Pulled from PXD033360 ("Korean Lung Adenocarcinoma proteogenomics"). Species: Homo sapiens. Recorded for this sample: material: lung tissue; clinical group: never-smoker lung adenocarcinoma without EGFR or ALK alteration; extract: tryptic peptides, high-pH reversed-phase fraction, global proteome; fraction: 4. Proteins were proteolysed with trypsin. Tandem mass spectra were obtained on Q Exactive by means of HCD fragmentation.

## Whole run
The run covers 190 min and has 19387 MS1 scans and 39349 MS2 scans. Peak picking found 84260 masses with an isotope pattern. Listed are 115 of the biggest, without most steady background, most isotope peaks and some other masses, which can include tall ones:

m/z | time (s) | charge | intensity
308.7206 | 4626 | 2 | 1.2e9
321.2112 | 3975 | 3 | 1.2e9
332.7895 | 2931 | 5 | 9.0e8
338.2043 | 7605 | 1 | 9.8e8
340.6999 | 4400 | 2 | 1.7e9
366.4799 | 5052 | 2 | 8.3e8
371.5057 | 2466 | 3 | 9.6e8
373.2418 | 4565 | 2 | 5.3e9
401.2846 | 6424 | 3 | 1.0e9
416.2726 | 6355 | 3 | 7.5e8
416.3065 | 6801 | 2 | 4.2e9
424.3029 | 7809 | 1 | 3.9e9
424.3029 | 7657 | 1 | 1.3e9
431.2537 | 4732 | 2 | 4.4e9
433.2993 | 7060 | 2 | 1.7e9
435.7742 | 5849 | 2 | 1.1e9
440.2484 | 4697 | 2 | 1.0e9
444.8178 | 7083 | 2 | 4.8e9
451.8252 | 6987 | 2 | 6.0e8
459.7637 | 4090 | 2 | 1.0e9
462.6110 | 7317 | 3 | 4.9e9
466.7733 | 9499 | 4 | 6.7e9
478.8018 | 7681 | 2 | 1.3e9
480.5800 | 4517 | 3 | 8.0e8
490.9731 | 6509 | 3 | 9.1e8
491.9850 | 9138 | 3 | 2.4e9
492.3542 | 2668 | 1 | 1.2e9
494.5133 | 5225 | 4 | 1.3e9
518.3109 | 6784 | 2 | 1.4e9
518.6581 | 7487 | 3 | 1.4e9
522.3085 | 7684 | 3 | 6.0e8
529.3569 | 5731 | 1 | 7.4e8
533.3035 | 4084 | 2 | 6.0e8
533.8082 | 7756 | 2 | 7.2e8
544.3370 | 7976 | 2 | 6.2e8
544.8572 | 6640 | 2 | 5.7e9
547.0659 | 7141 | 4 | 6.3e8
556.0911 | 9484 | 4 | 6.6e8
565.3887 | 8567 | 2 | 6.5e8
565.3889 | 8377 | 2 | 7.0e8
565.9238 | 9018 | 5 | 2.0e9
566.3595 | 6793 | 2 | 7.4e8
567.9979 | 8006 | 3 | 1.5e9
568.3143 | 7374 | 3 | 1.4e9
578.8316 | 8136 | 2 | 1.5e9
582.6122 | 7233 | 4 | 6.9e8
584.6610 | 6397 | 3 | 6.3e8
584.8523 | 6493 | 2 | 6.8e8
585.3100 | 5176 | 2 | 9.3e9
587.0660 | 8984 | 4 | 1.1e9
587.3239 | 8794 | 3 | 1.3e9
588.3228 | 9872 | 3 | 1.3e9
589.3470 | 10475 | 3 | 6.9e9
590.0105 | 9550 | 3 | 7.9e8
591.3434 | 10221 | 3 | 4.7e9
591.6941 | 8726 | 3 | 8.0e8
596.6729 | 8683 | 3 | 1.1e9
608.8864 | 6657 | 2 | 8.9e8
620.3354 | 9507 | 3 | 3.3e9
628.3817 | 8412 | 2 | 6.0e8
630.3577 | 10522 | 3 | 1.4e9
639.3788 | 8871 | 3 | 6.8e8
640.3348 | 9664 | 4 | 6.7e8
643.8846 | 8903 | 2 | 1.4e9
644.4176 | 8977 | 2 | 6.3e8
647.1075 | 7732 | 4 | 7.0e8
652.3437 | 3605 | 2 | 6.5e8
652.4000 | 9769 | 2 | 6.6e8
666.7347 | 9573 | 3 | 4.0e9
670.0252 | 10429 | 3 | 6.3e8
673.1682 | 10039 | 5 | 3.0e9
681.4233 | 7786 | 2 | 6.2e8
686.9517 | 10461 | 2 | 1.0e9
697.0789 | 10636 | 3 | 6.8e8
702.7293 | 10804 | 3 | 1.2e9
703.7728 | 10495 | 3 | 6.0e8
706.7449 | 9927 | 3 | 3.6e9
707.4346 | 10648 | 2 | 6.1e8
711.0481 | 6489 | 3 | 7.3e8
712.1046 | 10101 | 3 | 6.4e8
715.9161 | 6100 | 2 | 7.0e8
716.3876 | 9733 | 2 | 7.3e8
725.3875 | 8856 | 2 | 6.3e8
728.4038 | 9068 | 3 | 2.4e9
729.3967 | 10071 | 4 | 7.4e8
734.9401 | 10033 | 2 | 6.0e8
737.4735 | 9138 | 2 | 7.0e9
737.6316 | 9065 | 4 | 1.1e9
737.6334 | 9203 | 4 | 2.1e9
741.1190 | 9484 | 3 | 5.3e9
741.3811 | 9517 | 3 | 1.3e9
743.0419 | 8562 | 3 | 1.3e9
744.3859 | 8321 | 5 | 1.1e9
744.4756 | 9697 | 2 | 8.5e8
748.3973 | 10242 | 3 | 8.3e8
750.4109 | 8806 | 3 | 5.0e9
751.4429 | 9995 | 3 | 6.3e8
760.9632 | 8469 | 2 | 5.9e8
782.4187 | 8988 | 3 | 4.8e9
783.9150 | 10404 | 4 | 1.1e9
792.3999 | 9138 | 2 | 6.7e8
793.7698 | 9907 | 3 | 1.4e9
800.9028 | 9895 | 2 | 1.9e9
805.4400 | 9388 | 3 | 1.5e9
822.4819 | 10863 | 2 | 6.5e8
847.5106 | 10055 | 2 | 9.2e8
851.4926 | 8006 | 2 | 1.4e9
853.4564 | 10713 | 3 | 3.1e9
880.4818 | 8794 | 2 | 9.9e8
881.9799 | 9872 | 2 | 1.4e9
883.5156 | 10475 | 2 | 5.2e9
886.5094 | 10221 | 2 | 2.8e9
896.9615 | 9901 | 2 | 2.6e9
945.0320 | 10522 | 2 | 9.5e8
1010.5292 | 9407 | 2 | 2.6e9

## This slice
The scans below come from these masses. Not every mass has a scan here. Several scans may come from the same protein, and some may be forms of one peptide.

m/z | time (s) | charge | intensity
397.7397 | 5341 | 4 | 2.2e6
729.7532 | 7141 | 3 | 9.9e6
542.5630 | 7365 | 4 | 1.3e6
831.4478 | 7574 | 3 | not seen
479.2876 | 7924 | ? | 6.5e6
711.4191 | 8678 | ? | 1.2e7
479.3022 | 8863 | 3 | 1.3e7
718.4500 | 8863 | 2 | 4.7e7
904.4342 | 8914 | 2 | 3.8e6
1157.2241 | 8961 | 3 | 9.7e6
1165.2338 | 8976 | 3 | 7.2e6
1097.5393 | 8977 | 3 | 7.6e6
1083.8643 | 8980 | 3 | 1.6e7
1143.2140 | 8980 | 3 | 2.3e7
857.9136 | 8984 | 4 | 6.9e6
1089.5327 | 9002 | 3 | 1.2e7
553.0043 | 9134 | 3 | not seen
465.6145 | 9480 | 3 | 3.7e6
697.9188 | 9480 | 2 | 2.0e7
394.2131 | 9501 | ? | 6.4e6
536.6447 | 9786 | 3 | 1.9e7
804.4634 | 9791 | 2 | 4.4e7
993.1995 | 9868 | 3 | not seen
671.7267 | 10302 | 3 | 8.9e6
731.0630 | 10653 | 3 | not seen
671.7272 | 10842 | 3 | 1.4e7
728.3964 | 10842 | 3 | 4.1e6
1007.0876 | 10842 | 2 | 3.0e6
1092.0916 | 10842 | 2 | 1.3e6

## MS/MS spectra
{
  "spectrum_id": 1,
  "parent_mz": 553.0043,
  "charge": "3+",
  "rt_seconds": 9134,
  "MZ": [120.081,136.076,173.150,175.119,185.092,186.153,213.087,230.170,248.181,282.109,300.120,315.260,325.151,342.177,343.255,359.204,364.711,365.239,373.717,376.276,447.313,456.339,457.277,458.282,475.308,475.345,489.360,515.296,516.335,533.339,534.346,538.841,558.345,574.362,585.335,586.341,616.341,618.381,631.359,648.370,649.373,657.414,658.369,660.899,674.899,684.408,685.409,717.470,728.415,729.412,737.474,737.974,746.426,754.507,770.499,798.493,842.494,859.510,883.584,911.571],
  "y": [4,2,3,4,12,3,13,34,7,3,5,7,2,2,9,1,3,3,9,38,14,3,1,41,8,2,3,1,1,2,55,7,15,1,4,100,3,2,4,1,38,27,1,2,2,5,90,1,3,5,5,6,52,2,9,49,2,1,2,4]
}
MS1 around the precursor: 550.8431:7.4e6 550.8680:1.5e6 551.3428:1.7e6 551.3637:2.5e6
Sequence: (+229.16)-IDQVLIPDSAK(+229.16) [confident]
Annotated peaks: 586.341 (b3), 685.409 (b4), 534.346 (y3), 746.426 (y5), 798.493 (b5), 458.282 (b2), 649.373 (y4), 376.276 (y1), 230.170 (intact tag), 657.414 (a4), 558.345 (a3), 447.313 (y2), 213.087 (int PD), 185.092 (int PD-CO), 343.255 (b1), 770.499 (a5), 373.717 (y5 2+), 315.260 (a1), 300.120 (int PDS), 631.359 (y4-H2O), 911.571 (b6), 282.109 (int PDS-H2O), 728.415 (y5-H2O), 364.711 (y5-H2O 2+), 883.584 (a6), 516.335 (y3-H2O), 859.510 (y6)

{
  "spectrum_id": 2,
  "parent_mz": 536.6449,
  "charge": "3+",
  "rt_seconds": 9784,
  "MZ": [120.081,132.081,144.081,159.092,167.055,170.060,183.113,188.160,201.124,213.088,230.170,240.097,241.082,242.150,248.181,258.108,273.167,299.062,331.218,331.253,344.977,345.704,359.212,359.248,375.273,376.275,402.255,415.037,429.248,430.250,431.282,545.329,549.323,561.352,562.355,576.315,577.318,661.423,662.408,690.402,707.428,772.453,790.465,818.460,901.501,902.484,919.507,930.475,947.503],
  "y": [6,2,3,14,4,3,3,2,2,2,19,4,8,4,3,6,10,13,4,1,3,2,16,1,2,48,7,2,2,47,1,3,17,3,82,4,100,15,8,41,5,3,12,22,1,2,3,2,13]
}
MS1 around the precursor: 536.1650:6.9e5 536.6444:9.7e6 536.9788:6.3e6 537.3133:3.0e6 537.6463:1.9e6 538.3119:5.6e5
Sequence: (+229.16)-EAFLQEVWK(+229.16) [confident]
Annotated peaks: 577.318 (b3), 562.355 (y2), 376.275 (y1), 430.250 (b2), 690.402 (b4), 818.460 (b5), 230.170 (intact tag), 549.323 (a3), 359.212 (b1), 661.423 (y3), 159.092 (immonium W), 947.503 (b6), 790.465 (y4), 273.167 (y2-NH3 2+), 662.408 (a4), 402.255 (a2), 258.108 (int QE), 120.081 (immonium F), 331.218 (y3 2+), 240.097 (int QE-H2O), 242.150 (int LQ), 919.507 (a6), 772.453 (y4-H2O), 545.329 (y2-NH3), 930.475 (b6-NH3), 901.501 (y5-NH3), 359.248 (y1-NH3)

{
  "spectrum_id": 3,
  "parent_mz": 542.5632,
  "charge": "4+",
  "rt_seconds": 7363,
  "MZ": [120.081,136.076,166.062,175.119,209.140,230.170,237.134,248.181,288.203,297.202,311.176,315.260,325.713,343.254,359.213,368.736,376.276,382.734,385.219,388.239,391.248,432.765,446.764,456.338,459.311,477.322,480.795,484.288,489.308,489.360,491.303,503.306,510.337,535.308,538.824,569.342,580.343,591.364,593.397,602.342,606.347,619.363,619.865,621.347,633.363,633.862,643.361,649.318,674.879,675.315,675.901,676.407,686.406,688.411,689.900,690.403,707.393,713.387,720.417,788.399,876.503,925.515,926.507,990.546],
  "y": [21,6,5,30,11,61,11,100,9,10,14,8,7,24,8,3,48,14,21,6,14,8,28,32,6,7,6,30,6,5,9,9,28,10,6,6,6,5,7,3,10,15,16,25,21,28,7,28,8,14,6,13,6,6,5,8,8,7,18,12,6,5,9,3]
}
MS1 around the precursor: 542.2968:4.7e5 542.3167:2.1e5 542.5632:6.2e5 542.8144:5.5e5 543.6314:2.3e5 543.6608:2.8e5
Sequence: (+229.16)-IIHGNQIATNGVVHVID(-18.01)R [fairly confident]
Annotated peaks: 230.170 (intact tag), 456.338 (b2), 175.119 (y1), 484.288 (y4), 446.764 (b6 2+), 621.347 (y5), 343.254 (b1), 385.219 (y3), 720.417 (y6), 382.734 (b5 2+), 311.176 (y5 2+), 297.202 (b3 2+), 503.306 (b7 2+), 674.879 (b11 2+), 315.260 (a1), 325.713 (b4 2+), 593.397 (b3), 876.503 (y8), 580.343 (b9-H2O 2+), 538.824 (b8 2+), 990.546 (y9)

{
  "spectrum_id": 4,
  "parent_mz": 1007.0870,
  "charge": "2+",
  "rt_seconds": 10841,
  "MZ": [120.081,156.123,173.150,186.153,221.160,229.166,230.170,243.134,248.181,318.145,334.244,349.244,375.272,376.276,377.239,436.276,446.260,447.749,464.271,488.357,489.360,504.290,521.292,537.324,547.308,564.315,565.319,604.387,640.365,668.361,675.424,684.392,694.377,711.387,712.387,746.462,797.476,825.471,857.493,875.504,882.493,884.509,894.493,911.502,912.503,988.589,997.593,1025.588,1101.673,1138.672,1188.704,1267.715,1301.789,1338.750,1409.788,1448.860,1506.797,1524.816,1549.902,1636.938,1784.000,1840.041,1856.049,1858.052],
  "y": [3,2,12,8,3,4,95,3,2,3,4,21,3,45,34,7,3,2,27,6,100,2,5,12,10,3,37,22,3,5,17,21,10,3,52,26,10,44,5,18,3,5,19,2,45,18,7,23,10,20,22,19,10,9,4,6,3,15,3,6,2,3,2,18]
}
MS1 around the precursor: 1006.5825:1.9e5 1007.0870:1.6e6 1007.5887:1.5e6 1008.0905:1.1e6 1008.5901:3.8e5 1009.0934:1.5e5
Sequence: (+229.16)-FSTFLSLLEAADLK(+229.16) [confident]
Annotated peaks: 489.360 (y2), 230.170 (intact tag), 712.387 (b4), 376.276 (y1), 912.503 (b6), 825.471 (b5), 565.319 (b3), 377.239 (b1), 464.271 (b2), 746.462 (y5), 1025.588 (b7), 1188.704 (y9), 604.387 (y3), 349.244 (a1), 684.392 (a4), 1138.672 (b8), 894.493 (b6-H2O), 1267.715 (b9), 875.504 (y6), 988.589 (y7), 675.424 (y4), 1524.816 (b12), 537.324 (a3), 1301.789 (y10), 547.308 (b3-H2O), 797.476 (a5), 1101.673 (y8), 694.377 (b4-H2O), 1338.750 (b10), 436.276 (a2), 997.593 (a7), 1636.938 (y13), 1448.860 (y11), 884.509 (a6), 857.493 (y6-H2O), 1409.788 (b11), 1549.902 (y12), 120.081 (immonium F), 446.260 (b2-H2O), 243.134 (int LE), 1506.797 (b12-H2O)

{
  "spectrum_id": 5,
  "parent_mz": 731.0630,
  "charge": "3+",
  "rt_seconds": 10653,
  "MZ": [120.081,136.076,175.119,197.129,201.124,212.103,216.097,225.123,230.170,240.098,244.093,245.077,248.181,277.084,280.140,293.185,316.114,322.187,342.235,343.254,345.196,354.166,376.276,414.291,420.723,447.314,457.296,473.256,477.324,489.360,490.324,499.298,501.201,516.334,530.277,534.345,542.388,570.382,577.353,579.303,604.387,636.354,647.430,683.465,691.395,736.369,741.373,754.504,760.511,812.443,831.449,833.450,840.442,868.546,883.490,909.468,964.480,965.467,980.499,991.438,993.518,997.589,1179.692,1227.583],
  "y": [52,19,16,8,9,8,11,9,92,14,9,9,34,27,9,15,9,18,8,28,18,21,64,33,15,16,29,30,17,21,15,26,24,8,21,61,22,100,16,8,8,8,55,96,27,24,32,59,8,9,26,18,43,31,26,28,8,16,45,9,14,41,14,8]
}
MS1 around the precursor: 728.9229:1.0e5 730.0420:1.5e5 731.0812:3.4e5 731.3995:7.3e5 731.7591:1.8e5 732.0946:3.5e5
Sequence: (+229.16)-DQGPNVC(+47.98)ALQQILGTK(+229.16) [fairly confident]
Annotated peaks: 230.170 (intact tag), 376.276 (y1), 534.345 (y3), 647.430 (y4), 840.442 (b6), 741.373 (b5), 473.256 (b2), 530.277 (b3), 345.196 (b1), 477.324 (y2), 812.443 (a6), 991.438 (b7), 516.334 (y3-H2O), 760.511 (y5)

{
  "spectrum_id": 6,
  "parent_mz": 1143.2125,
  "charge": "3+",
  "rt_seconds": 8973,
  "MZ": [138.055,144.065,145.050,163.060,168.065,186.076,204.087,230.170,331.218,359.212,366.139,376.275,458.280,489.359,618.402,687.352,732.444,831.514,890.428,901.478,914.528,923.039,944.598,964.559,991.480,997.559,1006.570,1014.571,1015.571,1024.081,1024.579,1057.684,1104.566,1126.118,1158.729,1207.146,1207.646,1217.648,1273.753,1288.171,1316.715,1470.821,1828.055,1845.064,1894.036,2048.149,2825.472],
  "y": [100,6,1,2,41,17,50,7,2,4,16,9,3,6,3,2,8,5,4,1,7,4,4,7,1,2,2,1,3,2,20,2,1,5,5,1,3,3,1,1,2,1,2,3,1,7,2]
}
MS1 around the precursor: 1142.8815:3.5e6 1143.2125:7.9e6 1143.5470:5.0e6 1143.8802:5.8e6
Sequence: (+229.16)-EVN(+1581.56)DTLLVNELK(+229.16) picked at isotope +1 [fairly confident]
Annotated peaks: 138.055 (ox HexNAc fragment), 204.087 (ox HexNAc), 168.065 (ox HexNAc-2H2O), 1024.579 (Y1 2+), 186.076 (ox HexNAc-H2O), 366.139 (ox HexHexNAc), 376.275 (y1), 732.444 (y4), 2048.149 (Y1), 230.170 (intact tag), 489.359 (y2), 144.065 (ox HexNAc fragment), 1126.118 (Y2 2+), 831.514 (y5), 1158.729 (y8), 923.039 (Y0 2+), 359.212 (b1), 944.598 (y6), 1015.571 (b7 iso1), 458.280 (b2), 1845.064 (Y0), 1207.646 (Y3 2+ iso1), 618.402 (y3), 331.218 (a1), 1057.684 (y7), 687.352 (b4), 1014.571 (b7), 1288.171 (Y4 2+), 1207.146 (Y3 2+), 1273.753 (y9), 901.478 (b6)

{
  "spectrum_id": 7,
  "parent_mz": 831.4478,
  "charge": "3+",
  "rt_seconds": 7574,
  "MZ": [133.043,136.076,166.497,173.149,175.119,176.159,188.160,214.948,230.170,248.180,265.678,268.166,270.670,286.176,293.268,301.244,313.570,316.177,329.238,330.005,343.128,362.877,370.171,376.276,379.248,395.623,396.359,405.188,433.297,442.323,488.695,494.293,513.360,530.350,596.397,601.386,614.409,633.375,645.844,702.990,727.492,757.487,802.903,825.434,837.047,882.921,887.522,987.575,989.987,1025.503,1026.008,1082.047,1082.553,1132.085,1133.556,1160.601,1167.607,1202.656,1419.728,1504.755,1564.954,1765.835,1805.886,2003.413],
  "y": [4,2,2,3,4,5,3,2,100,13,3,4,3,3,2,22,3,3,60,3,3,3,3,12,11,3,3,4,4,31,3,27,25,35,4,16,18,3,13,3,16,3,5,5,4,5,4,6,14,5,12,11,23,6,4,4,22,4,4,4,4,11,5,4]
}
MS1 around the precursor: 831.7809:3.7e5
Sequence: (+229.16)-VLATLC(+57.02)GQESTDTERAPGK(+229.16) picked at isotope +1 [confident]
Annotated peaks: 230.170 (intact tag), 329.238 (b1), 530.350 (y3), 442.323 (b2), 494.293 (y7 2+), 513.360 (b3), 1082.553 (y18 2+ iso1), 301.244 (a1), 614.409 (b4), 601.386 (y4), 727.492 (b5), 989.987 (y16 2+), 645.844 (y10 2+), 1026.008 (y17 2+ iso1), 376.276 (y1), 1082.047 (y18 2+), 379.248 (y5 2+), 987.575 (y7), 1025.503 (y17 2+), 882.921 (y14 2+), 825.434 (parent-NH3 3+), 802.903 (y13 2+), 887.522 (b6), 1504.755 (b12), 596.397 (b4-H2O), 1419.728 (y11), 268.166 (int LAT-H2O), 133.043 (immonium C(cam)), 433.297 (y2), 757.487 (y5), 286.176 (int LAT), 265.678 (y3 2+)

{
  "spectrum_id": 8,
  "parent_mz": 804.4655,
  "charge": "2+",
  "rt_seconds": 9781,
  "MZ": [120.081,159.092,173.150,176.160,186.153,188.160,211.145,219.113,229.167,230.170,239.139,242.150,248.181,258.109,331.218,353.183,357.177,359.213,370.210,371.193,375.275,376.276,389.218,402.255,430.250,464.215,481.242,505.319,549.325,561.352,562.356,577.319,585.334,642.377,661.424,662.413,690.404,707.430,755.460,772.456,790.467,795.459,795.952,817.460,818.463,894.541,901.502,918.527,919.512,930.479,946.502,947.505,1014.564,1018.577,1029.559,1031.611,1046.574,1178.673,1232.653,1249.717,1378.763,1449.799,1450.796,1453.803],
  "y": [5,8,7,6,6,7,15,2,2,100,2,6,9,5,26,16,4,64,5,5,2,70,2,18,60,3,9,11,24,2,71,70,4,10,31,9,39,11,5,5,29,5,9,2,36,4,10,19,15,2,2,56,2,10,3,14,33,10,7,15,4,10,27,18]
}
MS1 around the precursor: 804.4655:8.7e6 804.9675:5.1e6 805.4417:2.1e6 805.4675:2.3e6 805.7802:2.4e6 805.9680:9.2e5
Same neutral mass as scan 2, at another charge and at about the same time. Recurring here: scan 2's b3, b4, b5, b6, y1, y2, y3 and y4.
Sequence: (+229.16)-EAFLQEVWK(+229.16) [confident]
Annotated peaks: 230.170 (intact tag), 562.356 (y2), 376.276 (y1), 577.319 (b3), 359.213 (b1), 430.250 (b2), 947.505 (b6), 690.404 (b4), 818.463 (b5), 1046.574 (b7), 661.424 (y3), 790.467 (y4), 331.218 (a1), 549.325 (a3), 918.527 (y5), 402.255 (a2), 353.183 (int LQE-H2O), 1249.717 (y8), 919.512 (a6), 1031.611 (y6), 1178.673 (y7), 1018.577 (a7), 901.502 (y5-NH3), 662.413 (a4), 795.952 (parent-NH3 2+), 159.092 (immonium W), 1232.653 (b8), 242.150 (int LQ), 772.456 (y4-H2O), 795.459 (parent-H2O 2+), 258.109 (int QE), 371.193 (int LQE), 120.081 (immonium F), 357.177 (int QEV), 219.113 (int AF), 930.479 (b6-NH3), 389.218 (int FLQ)

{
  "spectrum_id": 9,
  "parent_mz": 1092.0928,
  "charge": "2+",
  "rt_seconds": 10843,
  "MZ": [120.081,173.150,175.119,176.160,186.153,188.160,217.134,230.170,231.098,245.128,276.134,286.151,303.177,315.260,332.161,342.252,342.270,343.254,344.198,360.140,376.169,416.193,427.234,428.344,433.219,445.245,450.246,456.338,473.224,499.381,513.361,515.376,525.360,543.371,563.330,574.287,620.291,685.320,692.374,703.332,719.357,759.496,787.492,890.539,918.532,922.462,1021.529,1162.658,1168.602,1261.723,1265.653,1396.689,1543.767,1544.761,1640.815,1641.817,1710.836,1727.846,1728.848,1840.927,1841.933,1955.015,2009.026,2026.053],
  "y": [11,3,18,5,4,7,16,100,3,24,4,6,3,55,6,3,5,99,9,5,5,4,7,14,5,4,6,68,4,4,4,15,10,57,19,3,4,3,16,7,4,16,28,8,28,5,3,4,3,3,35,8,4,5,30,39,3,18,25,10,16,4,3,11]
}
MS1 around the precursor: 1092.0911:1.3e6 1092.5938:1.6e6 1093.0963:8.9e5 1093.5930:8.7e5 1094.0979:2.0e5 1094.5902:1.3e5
Sequence: (+229.16)-LLSPFMPFVTEELFQR [confident]
Annotated peaks: 230.170 (intact tag), 343.254 (b1), 456.338 (b2), 543.371 (b3), 315.260 (a1), 1641.817 (y13 iso1), 1265.653 (y10), 1640.815 (y13), 918.532 (b6), 787.492 (b5), 1728.848 (y14 iso1), 245.128 (int PF), 563.330 (y4), 1727.846 (y14), 175.119 (y1), 217.134 (int PF-CO), 692.374 (y5), 759.496 (a5), 1841.933 (y15 iso1), 515.376 (a3), 428.344 (a2), 120.081 (immonium F), 1840.927 (y15), 525.360 (b3-H2O), 344.198 (int PFV), 890.539 (a6), 1396.689 (y11), 703.332 (int PFVTEE), 332.161 (int SPF), 286.151 (y2-NH3), 450.246 (y3), 376.169 (int PFM), 1544.761 (y12 iso1), 922.462 (y7), 360.140 (int TEE), 433.219 (y3-NH3), 445.245 (int LSPF), 276.134 (int FQ), 1543.767 (y12), 620.291 (int PFMPF), 719.357 (int PFMPFV), 473.224 (int PFMP), 1162.658 (b8), 231.098 (int TE), 574.287 (int PFVTE), 303.177 (y2), 1261.723 (b9), 1021.529 (y8), 1168.602 (y9)

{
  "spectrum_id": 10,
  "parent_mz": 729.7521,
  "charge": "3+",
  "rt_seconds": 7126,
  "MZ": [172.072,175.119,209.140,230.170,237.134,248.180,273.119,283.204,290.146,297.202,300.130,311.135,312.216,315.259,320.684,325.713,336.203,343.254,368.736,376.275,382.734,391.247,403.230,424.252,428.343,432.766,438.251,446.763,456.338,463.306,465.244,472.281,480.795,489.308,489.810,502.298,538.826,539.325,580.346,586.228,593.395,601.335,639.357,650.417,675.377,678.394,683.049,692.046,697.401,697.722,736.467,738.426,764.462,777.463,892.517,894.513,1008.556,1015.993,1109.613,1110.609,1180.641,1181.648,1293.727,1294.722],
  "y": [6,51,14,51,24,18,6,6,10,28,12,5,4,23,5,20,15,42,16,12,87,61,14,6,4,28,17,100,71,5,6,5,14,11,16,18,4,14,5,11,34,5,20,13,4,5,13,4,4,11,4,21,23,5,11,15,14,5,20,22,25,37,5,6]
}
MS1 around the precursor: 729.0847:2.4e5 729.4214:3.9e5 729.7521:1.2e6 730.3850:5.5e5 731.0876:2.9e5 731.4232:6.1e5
Sequence: (+229.16)-IIHGNQIATNGVVHVIDR picked at isotope +2 [confident]
Annotated peaks: 446.763 (b6 2+), 382.734 (b5 2+), 456.338 (b2), 175.119 (y1), 230.170 (intact tag), 343.254 (b1), 1181.648 (y11 iso1), 593.395 (b3), 297.202 (b3 2+), 1180.641 (y11), 237.134 (int VH), 315.259 (a1), 764.462 (b5), 1110.609 (y10 iso1), 738.426 (y6), 325.713 (b4 2+), 1109.613 (y10), 639.357 (y5), 502.298 (y4), 438.251 (b6-NH3 2+), 894.513 (y8), 336.203 (int VVH), 403.230 (y3), 539.325 (b8 2+ iso1), 209.140 (int VH-CO), 1008.556 (y9), 650.417 (b4), 300.130 (int GNQ), 892.517 (b6), 290.146 (y2), 1294.722 (y12 iso1), 273.119 (y2-NH3), 172.072 (int GN), 465.244 (int HVID), 1293.727 (y12), 580.346 (b9-H2O 2+), 736.467 (a5), 428.343 (a2), 538.826 (b8 2+)

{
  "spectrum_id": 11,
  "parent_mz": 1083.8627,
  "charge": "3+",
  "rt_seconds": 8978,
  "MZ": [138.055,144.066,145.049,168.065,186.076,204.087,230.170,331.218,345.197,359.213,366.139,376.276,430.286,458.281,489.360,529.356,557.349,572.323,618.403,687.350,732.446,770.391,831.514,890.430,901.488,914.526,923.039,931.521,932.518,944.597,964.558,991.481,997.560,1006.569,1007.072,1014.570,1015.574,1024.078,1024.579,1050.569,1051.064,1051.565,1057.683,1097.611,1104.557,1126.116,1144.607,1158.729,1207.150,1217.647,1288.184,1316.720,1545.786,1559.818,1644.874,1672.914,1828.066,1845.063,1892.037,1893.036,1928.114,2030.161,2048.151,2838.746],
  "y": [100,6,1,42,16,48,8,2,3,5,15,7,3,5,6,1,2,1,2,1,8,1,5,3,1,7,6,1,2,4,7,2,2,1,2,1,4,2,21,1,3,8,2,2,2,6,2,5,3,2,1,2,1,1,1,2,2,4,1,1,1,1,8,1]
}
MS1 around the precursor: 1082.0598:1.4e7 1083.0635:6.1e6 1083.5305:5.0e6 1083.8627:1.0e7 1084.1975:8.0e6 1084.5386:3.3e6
Sequence: (+229.16)-EVN(+1403.51)DTLLVNELK(+229.16) picked at isotope +1 [fairly confident]
Annotated peaks: 138.055 (ox HexNAc fragment), 204.087 (ox HexNAc), 168.065 (ox HexNAc-2H2O), 1024.579 (Y1 2+), 186.076 (ox HexNAc-H2O), 366.139 (ox HexHexNAc), 2048.151 (Y1), 732.446 (y4), 230.170 (intact tag), 376.276 (y1), 144.066 (ox HexNAc fragment), 923.039 (Y0 2+), 1126.116 (Y2 2+), 489.360 (y2), 458.281 (b2), 1158.729 (y8), 359.213 (b1), 831.514 (y5), 1845.063 (Y0), 1015.574 (b7 iso1), 944.597 (y6), 1207.150 (Y3 2+), 430.286 (a2), 618.403 (y3), 331.218 (a1), 1057.683 (y7), 1097.611 (Y1+Fuc 2+), 1014.570 (b7), 572.323 (b3), 770.391 (b5-H2O), 687.350 (b4), 901.488 (b6), 1288.184 (Y4 2+)

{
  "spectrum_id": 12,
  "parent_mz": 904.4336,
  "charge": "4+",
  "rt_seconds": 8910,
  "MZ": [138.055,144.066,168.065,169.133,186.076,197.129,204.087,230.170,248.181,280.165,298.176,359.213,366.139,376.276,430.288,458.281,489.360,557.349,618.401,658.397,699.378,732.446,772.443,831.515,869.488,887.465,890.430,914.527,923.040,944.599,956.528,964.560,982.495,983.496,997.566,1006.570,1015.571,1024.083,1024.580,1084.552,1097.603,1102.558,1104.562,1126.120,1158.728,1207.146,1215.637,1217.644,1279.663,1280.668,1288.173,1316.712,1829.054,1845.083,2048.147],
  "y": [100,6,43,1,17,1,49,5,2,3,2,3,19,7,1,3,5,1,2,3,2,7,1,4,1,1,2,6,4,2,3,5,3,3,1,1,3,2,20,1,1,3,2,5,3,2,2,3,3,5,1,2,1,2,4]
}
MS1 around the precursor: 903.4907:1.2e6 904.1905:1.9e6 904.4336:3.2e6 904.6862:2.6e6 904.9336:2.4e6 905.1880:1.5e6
Sequence: (+229.16)-EVN(+1768.64)DTLLVNELK(+229.16) picked at isotope +1 [fairly confident]
Annotated peaks: 138.055 (ox HexNAc fragment), 204.087 (ox HexNAc), 168.065 (ox HexNAc-2H2O), 1024.580 (Y1 2+), 366.139 (ox HexHexNAc), 186.076 (ox HexNAc-H2O), 376.276 (y1), 732.446 (y4), 144.066 (ox HexNAc fragment), 489.360 (y2), 230.170 (intact tag), 1126.120 (Y2 2+), 2048.147 (Y1), 923.040 (Y0 2+), 831.515 (y5), 1158.728 (y8), 458.281 (b2), 359.213 (b1), 1207.146 (Y3 2+), 1845.083 (Y0), 944.599 (y6), 618.401 (y3), 1288.173 (Y4 2+), 430.288 (a2), 1097.603 (Y1+Fuc 2+)

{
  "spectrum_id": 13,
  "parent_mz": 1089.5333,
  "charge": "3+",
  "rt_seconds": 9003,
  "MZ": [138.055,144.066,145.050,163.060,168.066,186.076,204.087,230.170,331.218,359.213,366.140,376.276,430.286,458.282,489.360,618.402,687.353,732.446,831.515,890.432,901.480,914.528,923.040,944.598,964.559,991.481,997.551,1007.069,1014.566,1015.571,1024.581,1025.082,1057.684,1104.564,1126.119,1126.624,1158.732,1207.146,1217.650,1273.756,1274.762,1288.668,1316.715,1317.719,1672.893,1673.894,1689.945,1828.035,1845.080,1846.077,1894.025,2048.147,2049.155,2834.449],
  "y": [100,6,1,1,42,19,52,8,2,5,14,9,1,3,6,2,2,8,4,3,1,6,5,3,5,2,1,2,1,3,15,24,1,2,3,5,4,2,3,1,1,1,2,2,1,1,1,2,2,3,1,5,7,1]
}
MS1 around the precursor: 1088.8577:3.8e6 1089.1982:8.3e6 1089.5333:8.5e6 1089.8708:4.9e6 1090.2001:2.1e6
Sequence: (+229.16)-EVN(+1419.50)DTLLVNELK(+229.16) picked at isotope +2 [fairly confident]
Annotated peaks: 138.055 (ox HexNAc fragment), 204.087 (ox HexNAc), 168.066 (ox HexNAc-2H2O), 1025.082 (Y1 2+ iso1), 186.076 (ox HexNAc-H2O), 1024.581 (Y1 2+), 366.140 (ox HexHexNAc), 376.276 (y1), 732.446 (y4), 230.170 (intact tag), 2049.155 (Y1 iso1), 144.066 (ox HexNAc fragment), 489.360 (y2), 1126.624 (Y2 2+ iso1), 923.040 (Y0 2+), 359.213 (b1), 2048.147 (Y1), 831.515 (y5), 1158.732 (y8), 944.598 (y6), 1846.077 (Y0 iso1), 1015.571 (b7 iso1), 458.282 (b2), 1126.119 (Y2 2+), 1845.080 (Y0), 618.402 (y3), 331.218 (a1), 1207.146 (Y3 2+), 687.353 (b4), 1057.684 (y7), 901.480 (b6), 1014.566 (b7), 430.286 (a2), 1274.762 (y9 iso1), 1273.756 (y9)

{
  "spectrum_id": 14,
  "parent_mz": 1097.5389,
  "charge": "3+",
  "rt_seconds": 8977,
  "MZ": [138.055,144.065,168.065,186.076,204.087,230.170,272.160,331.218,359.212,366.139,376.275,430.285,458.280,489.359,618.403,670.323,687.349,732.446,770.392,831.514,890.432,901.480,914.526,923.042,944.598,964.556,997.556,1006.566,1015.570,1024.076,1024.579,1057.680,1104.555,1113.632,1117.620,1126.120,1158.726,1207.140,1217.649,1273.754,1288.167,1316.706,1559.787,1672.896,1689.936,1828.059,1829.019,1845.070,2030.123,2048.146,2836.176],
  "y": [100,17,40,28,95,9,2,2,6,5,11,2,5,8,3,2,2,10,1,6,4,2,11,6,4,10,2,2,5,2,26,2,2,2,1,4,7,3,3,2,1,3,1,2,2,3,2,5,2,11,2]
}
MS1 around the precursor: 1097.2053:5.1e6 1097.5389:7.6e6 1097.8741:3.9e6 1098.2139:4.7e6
Sequence: (+229.16)-EVN(+1444.53)DTLLVNELK(+229.16) picked at isotope +1 [fairly confident]
Annotated peaks: 138.055 (ox HexNAc fragment), 204.087 (ox HexNAc), 168.065 (ox HexNAc-2H2O), 186.076 (ox HexNAc-H2O), 1024.579 (Y1 2+), 144.065 (ox HexNAc fragment), 376.275 (y1), 2048.146 (Y1), 732.446 (y4), 230.170 (intact tag), 489.359 (y2), 1158.726 (y8), 831.514 (y5), 359.212 (b1), 923.042 (Y0 2+), 366.139 (ox HexHexNAc), 1845.070 (Y0), 458.280 (b2), 1126.120 (Y2 2+), 944.598 (y6), 618.403 (y3), 1207.140 (Y3 2+), 331.218 (a1), 1057.680 (y7), 901.480 (b6), 687.349 (b4), 1273.754 (y9), 1113.632 (b8), 670.323 (b4-NH3), 430.285 (a2), 1288.167 (Y4 2+), 770.392 (b5-H2O)

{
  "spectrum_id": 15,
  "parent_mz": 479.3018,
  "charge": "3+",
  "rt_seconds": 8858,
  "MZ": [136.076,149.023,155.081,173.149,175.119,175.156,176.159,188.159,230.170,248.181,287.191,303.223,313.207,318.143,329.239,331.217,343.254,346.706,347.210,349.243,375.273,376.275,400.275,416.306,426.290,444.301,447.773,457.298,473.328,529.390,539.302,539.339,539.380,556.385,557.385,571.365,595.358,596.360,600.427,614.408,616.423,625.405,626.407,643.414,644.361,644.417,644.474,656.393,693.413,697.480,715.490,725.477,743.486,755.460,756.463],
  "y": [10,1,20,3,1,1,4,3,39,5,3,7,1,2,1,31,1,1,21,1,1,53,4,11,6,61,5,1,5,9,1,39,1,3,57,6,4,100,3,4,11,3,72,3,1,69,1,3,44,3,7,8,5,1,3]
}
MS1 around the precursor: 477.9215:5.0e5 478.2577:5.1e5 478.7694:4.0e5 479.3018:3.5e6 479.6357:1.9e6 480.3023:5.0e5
Sequence: (+229.16)-TLLSVPGYK(+229.16) [confident]
Annotated peaks: 596.360 (y3), 626.407 (b4-H2O), 644.417 (b4), 444.301 (b2), 557.385 (b3), 376.275 (y1), 693.413 (y4), 230.170 (intact tag), 539.339 (y2), 331.217 (b1), 347.210 (y4 2+), 155.081 (int PG), 616.423 (a4), 416.306 (a2), 136.076 (immonium Y), 529.390 (a3), 725.477 (b5-H2O), 303.223 (a1), 715.490 (a5), 426.290 (b2-H2O), 743.486 (b5), 318.143 (int PGY), 539.380 (b3-H2O)

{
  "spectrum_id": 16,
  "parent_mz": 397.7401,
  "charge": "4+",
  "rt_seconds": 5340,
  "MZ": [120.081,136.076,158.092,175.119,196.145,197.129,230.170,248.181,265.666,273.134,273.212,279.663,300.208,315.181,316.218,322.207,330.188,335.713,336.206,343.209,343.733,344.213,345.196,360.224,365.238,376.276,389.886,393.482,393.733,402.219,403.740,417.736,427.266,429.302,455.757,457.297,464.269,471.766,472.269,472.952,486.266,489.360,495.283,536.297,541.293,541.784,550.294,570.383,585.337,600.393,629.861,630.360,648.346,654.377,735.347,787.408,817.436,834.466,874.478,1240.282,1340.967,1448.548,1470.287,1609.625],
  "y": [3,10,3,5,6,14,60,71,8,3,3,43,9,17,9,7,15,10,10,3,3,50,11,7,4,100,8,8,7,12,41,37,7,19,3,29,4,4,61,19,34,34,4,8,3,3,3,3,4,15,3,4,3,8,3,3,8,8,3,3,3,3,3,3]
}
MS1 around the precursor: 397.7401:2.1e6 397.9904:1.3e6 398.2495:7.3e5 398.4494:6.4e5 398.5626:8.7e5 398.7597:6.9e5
Sequence: (+229.16)-GDRIYHQLK(+229.16) [confident]
Annotated peaks: 376.276 (y1), 230.170 (intact tag), 344.213 (y6 3+), 279.663 (b3 2+), 417.736 (b5 2+), 486.266 (b6 2+), 489.360 (y2), 600.393 (y3-NH3), 402.219 (b2), 136.076 (immonium Y), 336.206 (b4 2+), 834.466 (b5), 654.377 (b4-NH3), 817.436 (b5-NH3), 393.482 (parent-NH3 4+), 393.733 (parent-NH3 4+ iso1), 550.294 (b7 2+), 541.293 (b3-NH3), 541.784 (b7-NH3 2+)

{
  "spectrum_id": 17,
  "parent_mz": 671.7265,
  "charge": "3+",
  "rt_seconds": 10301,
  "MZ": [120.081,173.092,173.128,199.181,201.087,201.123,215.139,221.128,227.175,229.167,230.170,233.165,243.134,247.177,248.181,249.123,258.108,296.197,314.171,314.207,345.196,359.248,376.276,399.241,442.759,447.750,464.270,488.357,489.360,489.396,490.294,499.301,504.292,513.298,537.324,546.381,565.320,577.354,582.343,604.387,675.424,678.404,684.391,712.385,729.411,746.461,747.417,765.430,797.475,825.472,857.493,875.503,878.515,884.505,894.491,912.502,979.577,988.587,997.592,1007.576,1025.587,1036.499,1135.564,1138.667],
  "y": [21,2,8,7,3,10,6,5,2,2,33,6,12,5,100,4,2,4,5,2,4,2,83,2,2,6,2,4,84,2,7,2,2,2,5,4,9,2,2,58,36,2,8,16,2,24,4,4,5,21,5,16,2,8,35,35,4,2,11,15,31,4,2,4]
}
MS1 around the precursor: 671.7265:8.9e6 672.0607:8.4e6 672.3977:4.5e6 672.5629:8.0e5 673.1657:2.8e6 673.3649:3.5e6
Same neutral mass as scan 4, at another charge, but 9 min earlier. Recurring here: that scan's b8, y1, y2, y3, y4, y5, y6 and y7.
Sequence: (+229.16)-FSTFLSLLEAADLK(+229.16) [confident]
Annotated peaks: 489.360 (y2), 376.276 (y1), 604.387 (y3), 675.424 (y4), 894.491 (b6-H2O), 912.502 (b6), 230.170 (intact tag), 1025.587 (b7), 746.461 (y5), 120.081 (immonium F), 825.472 (b5), 875.503 (y6), 712.385 (b4), 1007.576 (b7-H2O), 243.134 (int LE), 997.592 (a7), 201.123 (int LS), 565.320 (b3), 684.391 (a4), 884.505 (a6), 173.128 (int LS-CO), 199.181 (int LL-CO), 215.139 (int LE-CO), 857.493 (y6-H2O), 537.324 (a3), 797.475 (a5), 314.171 (int LEA), 221.128 (int TF-CO), 296.197 (int LSL-H2O), 1138.667 (b8), 249.123 (int TF), 201.087 (int EA), 464.270 (b2), 227.175 (int LL), 988.587 (y7), 359.248 (y1-NH3), 173.092 (int EA-CO), 258.108 (int AAD), 314.207 (int LSL)

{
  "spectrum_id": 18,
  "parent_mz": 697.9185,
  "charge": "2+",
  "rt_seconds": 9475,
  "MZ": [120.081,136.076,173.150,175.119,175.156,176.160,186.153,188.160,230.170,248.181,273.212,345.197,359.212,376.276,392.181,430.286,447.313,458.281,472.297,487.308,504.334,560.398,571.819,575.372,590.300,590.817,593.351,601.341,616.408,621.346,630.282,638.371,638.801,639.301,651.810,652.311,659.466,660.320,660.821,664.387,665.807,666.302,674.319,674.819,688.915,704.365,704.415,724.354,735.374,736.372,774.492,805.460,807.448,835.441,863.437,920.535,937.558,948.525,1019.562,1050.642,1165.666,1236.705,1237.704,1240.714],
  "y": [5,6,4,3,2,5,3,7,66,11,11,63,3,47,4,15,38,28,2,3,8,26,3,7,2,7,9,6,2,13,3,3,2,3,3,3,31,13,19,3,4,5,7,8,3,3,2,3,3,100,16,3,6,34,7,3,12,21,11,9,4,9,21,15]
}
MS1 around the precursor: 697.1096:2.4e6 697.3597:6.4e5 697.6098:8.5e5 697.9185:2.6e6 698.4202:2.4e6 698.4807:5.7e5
Sequence: (+229.16)-DLYDVLAK(+229.16) [confident]
Annotated peaks: 736.372 (b4), 230.170 (intact tag), 345.197 (b1), 376.276 (y1), 447.313 (y2), 835.441 (b5), 659.466 (y4), 458.281 (b2), 560.398 (y3), 948.525 (b6), 774.492 (y5), 430.286 (a2), 621.346 (b3), 937.558 (y6), 1019.562 (b7), 593.351 (a3), 1050.642 (y7), 807.448 (a5), 136.076 (immonium Y), 392.181 (int LYD), 920.535 (y6-NH3), 688.915 (parent-H2O 2+)

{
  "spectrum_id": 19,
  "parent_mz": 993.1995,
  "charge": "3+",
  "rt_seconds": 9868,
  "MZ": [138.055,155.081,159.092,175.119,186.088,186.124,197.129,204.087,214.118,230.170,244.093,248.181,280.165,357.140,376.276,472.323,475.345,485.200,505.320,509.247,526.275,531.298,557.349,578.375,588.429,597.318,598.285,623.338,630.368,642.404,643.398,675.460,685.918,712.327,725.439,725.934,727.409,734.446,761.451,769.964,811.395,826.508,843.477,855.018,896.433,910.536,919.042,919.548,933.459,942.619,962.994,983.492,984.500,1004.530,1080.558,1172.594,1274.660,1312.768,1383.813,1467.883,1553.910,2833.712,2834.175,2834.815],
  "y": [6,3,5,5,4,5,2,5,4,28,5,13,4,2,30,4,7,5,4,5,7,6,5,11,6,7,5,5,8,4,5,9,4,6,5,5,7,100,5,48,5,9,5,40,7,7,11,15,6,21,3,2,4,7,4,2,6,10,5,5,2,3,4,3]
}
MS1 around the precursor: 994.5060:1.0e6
Sequence: (+229.16)-NSLVAEEAELM(+15.99)ITVQELNLEEK(+229.16) picked at isotope +1 [tentative]
Annotated peaks: 376.276 (y1), 230.170 (intact tag), 643.398 (b4), 843.477 (b6), 505.320 (y2), 1172.594 (b9)

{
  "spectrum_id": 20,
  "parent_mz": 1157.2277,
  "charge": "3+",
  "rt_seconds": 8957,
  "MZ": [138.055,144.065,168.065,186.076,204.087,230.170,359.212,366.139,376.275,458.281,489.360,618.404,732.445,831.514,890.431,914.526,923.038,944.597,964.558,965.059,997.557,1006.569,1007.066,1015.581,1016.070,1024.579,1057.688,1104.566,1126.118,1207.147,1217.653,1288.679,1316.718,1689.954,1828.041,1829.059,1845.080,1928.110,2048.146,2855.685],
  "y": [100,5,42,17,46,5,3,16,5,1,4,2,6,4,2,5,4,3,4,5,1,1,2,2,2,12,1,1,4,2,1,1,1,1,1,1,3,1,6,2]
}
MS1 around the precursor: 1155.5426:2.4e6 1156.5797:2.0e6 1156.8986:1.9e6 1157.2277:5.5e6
Sequence: (+229.16)-EVN(+1622.58)DTLLVNELK(+229.16) picked at isotope +2 [fairly confident]
Annotated peaks: 138.055 (ox HexNAc fragment), 204.087 (ox HexNAc), 168.065 (ox HexNAc-2H2O), 186.076 (ox HexNAc-H2O), 366.139 (ox HexHexNAc), 1024.579 (Y1 2+), 2048.146 (Y1), 732.445 (y4), 376.275 (y1), 144.065 (ox HexNAc fragment), 230.170 (intact tag), 489.360 (y2), 1126.118 (Y2 2+), 923.038 (Y0 2+), 831.514 (y5), 359.212 (b1), 944.597 (y6), 1845.080 (Y0), 1207.147 (Y3 2+), 618.404 (y3), 458.281 (b2), 1057.688 (y7)

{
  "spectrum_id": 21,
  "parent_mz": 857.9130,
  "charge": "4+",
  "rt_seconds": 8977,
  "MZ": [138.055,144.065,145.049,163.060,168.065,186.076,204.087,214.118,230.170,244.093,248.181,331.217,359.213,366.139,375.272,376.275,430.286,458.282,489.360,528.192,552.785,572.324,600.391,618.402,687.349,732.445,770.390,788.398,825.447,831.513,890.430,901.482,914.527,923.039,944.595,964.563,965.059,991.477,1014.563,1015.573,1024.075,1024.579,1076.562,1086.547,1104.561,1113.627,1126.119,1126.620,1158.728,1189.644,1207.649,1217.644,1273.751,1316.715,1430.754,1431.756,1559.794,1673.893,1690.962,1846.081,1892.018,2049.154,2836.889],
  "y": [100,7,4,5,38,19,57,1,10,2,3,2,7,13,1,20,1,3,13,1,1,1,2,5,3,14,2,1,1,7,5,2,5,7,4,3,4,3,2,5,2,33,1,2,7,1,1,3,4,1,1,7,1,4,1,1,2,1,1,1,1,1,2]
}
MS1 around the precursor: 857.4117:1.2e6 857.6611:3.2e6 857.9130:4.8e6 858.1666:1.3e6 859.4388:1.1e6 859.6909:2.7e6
Sequence: (+229.16)-EVN(+1581.56)DTLLVNELK(+229.16) picked at isotope +2 [fairly confident]
Annotated peaks: 138.055 (ox HexNAc fragment), 204.087 (ox HexNAc), 168.065 (ox HexNAc-2H2O), 1024.579 (Y1 2+), 376.275 (y1), 186.076 (ox HexNAc-H2O), 732.445 (y4), 489.360 (y2), 366.139 (ox HexHexNAc), 230.170 (intact tag), 144.065 (ox HexNAc fragment), 923.039 (Y0 2+), 831.513 (y5), 359.213 (b1), 618.402 (y3), 1015.573 (b7 iso1), 1158.728 (y8), 944.595 (y6), 458.282 (b2), 1126.620 (Y2 2+ iso1), 687.349 (b4), 770.390 (b5-H2O), 1014.563 (b7), 244.093 (int NE), 901.482 (b6), 331.217 (a1), 600.391 (y3-H2O), 1273.751 (y9), 788.398 (b5), 1126.119 (Y2 2+), 572.324 (b3), 430.286 (a2), 214.118 (int VN), 528.192 (ox Hex2HexNAc), 1113.627 (b8)

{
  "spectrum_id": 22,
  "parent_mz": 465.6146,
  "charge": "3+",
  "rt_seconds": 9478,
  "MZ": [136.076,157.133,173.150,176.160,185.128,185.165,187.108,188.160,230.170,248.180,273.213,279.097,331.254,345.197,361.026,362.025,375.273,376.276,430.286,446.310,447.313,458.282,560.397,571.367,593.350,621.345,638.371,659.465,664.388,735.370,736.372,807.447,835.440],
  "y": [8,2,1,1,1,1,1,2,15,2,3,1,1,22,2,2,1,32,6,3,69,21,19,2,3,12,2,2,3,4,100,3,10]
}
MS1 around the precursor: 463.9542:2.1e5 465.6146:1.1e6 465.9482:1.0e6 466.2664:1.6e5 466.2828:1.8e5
Same neutral mass as scan 18, in a different charge state and at about the same time. Shared peaks include that scan's b2, b3, b4, b5, y1, y2, y3 and y4.
Sequence: (+229.16)-DLYDVLAK(+229.16) [confident]
Annotated peaks: 736.372 (b4), 447.313 (y2), 376.276 (y1), 345.197 (b1), 458.282 (b2), 560.397 (y3), 230.170 (intact tag), 621.345 (b3), 835.440 (b5), 136.076 (immonium Y), 430.286 (a2), 593.350 (a3), 807.447 (a5), 659.465 (y4), 157.133 (int LA-CO), 279.097 (int YD), 185.128 (int LA)

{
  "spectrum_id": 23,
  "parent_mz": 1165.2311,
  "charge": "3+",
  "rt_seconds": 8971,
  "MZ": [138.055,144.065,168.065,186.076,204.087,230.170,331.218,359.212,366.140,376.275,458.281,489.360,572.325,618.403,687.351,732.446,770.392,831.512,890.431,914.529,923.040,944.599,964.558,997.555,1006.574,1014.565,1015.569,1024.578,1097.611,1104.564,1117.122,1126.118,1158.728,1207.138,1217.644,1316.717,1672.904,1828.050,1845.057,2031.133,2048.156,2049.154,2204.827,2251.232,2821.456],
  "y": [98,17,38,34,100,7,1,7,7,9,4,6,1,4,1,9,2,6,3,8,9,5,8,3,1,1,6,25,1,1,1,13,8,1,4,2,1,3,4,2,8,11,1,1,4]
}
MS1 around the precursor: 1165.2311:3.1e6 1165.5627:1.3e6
Sequence: (+229.16)-EVN(+1647.61)DTLLVNELK(+229.16) picked at isotope +1 [fairly confident]
Annotated peaks: 204.087 (ox HexNAc), 138.055 (ox HexNAc fragment), 168.065 (ox HexNAc-2H2O), 186.076 (ox HexNAc-H2O), 1024.578 (Y1 2+), 144.065 (ox HexNAc fragment), 1126.118 (Y2 2+), 2049.154 (Y1 iso1), 376.275 (y1), 923.040 (Y0 2+), 732.446 (y4), 2048.156 (Y1), 1158.728 (y8), 230.170 (intact tag), 359.212 (b1), 366.140 (ox HexHexNAc), 489.360 (y2), 1015.569 (b7 iso1), 831.512 (y5), 944.599 (y6), 1845.057 (Y0), 618.403 (y3), 458.281 (b2), 770.392 (b5-H2O), 2251.232 (Y2), 1097.611 (Y1+Fuc 2+), 687.351 (b4), 572.325 (b3), 1207.138 (Y3 2+), 1014.565 (b7), 331.218 (a1)

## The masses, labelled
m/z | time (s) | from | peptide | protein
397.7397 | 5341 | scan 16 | (+229.16)-GDRIYHQLK(+229.16) | VARS1
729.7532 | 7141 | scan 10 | (+229.16)-IIHGNQIATNGVVHVIDR picked at isotope +2 | POSTN
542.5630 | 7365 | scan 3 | (+229.16)-IIHGNQIATNGVVHVID(-18.01)R | POSTN
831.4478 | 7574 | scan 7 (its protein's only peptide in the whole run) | (+229.16)-VLATLC(+57.02)GQESTDTERAPGK(+229.16) picked at isotope +1 | MASP2 (rests on one peptide)
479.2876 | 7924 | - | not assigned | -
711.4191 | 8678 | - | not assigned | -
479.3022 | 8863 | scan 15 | (+229.16)-TLLSVPGYK(+229.16) | VARS1
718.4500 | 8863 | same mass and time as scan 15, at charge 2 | (+229.16)-TLLSVPGYK(+229.16) | VARS1
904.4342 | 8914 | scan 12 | (+229.16)-EVN(+1768.64)DTLLVNELK(+229.16) picked at isotope +1 | POSTN
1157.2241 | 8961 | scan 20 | (+229.16)-EVN(+1622.58)DTLLVNELK(+229.16) picked at isotope +2 | POSTN
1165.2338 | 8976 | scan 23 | (+229.16)-EVN(+1647.61)DTLLVNELK(+229.16) picked at isotope +1 | POSTN
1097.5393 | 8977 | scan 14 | (+229.16)-EVN(+1444.53)DTLLVNELK(+229.16) picked at isotope +1 | POSTN
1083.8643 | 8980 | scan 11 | (+229.16)-EVN(+1403.51)DTLLVNELK(+229.16) picked at isotope +1 | POSTN
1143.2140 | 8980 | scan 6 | (+229.16)-EVN(+1581.56)DTLLVNELK(+229.16) picked at isotope +1 | POSTN
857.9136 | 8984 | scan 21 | (+229.16)-EVN(+1581.56)DTLLVNELK(+229.16) picked at isotope +2 | POSTN
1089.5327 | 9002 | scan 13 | (+229.16)-EVN(+1419.50)DTLLVNELK(+229.16) picked at isotope +2 | POSTN
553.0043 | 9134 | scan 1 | (+229.16)-IDQVLIPDSAK(+229.16) | POSTN
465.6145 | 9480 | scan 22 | (+229.16)-DLYDVLAK(+229.16) | MICAL1
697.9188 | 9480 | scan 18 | (+229.16)-DLYDVLAK(+229.16) | MICAL1
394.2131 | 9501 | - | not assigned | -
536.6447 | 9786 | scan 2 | (+229.16)-EAFLQEVWK(+229.16) | VARS1
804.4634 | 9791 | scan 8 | (+229.16)-EAFLQEVWK(+229.16) | VARS1
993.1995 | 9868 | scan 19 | (+229.16)-NSLVAEEAELM(+15.99)ITVQELNLEEK(+229.16) picked at isotope +1 (only a guess) | MICAL1, if the peptide is right
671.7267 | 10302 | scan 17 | (+229.16)-FSTFLSLLEAADLK(+229.16) | POSTN
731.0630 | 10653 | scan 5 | (+229.16)-DQGPNVC(+47.98)ALQQILGTK(+229.16) | POSTN
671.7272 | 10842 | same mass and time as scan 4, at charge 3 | (+229.16)-FSTFLSLLEAADLK(+229.16) | POSTN
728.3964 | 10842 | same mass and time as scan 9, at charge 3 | (+229.16)-LLSPFMPFVTEELFQR | VARS1
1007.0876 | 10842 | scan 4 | (+229.16)-FSTFLSLLEAADLK(+229.16) | POSTN
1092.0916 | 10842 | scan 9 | (+229.16)-LLSPFMPFVTEELFQR | VARS1

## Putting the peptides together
- Scans 1, 3, 4, 5, 6, 10, 11, 12, 13, 14, 17, 20, 21 and 23: 5 peptides of Periostin (POSTN, Q15063). These scans cover residues 38-53, 211-228, 361-371, 509-522 and 597-608 of its 836 residues.
- Scans 2, 8, 9, 15 and 16: 4 peptides of Valine--tRNA ligase (VARS1, P26640). These scans cover residues 410-418, 424-432, 499-507 and 1059-1074 of its 1264 residues.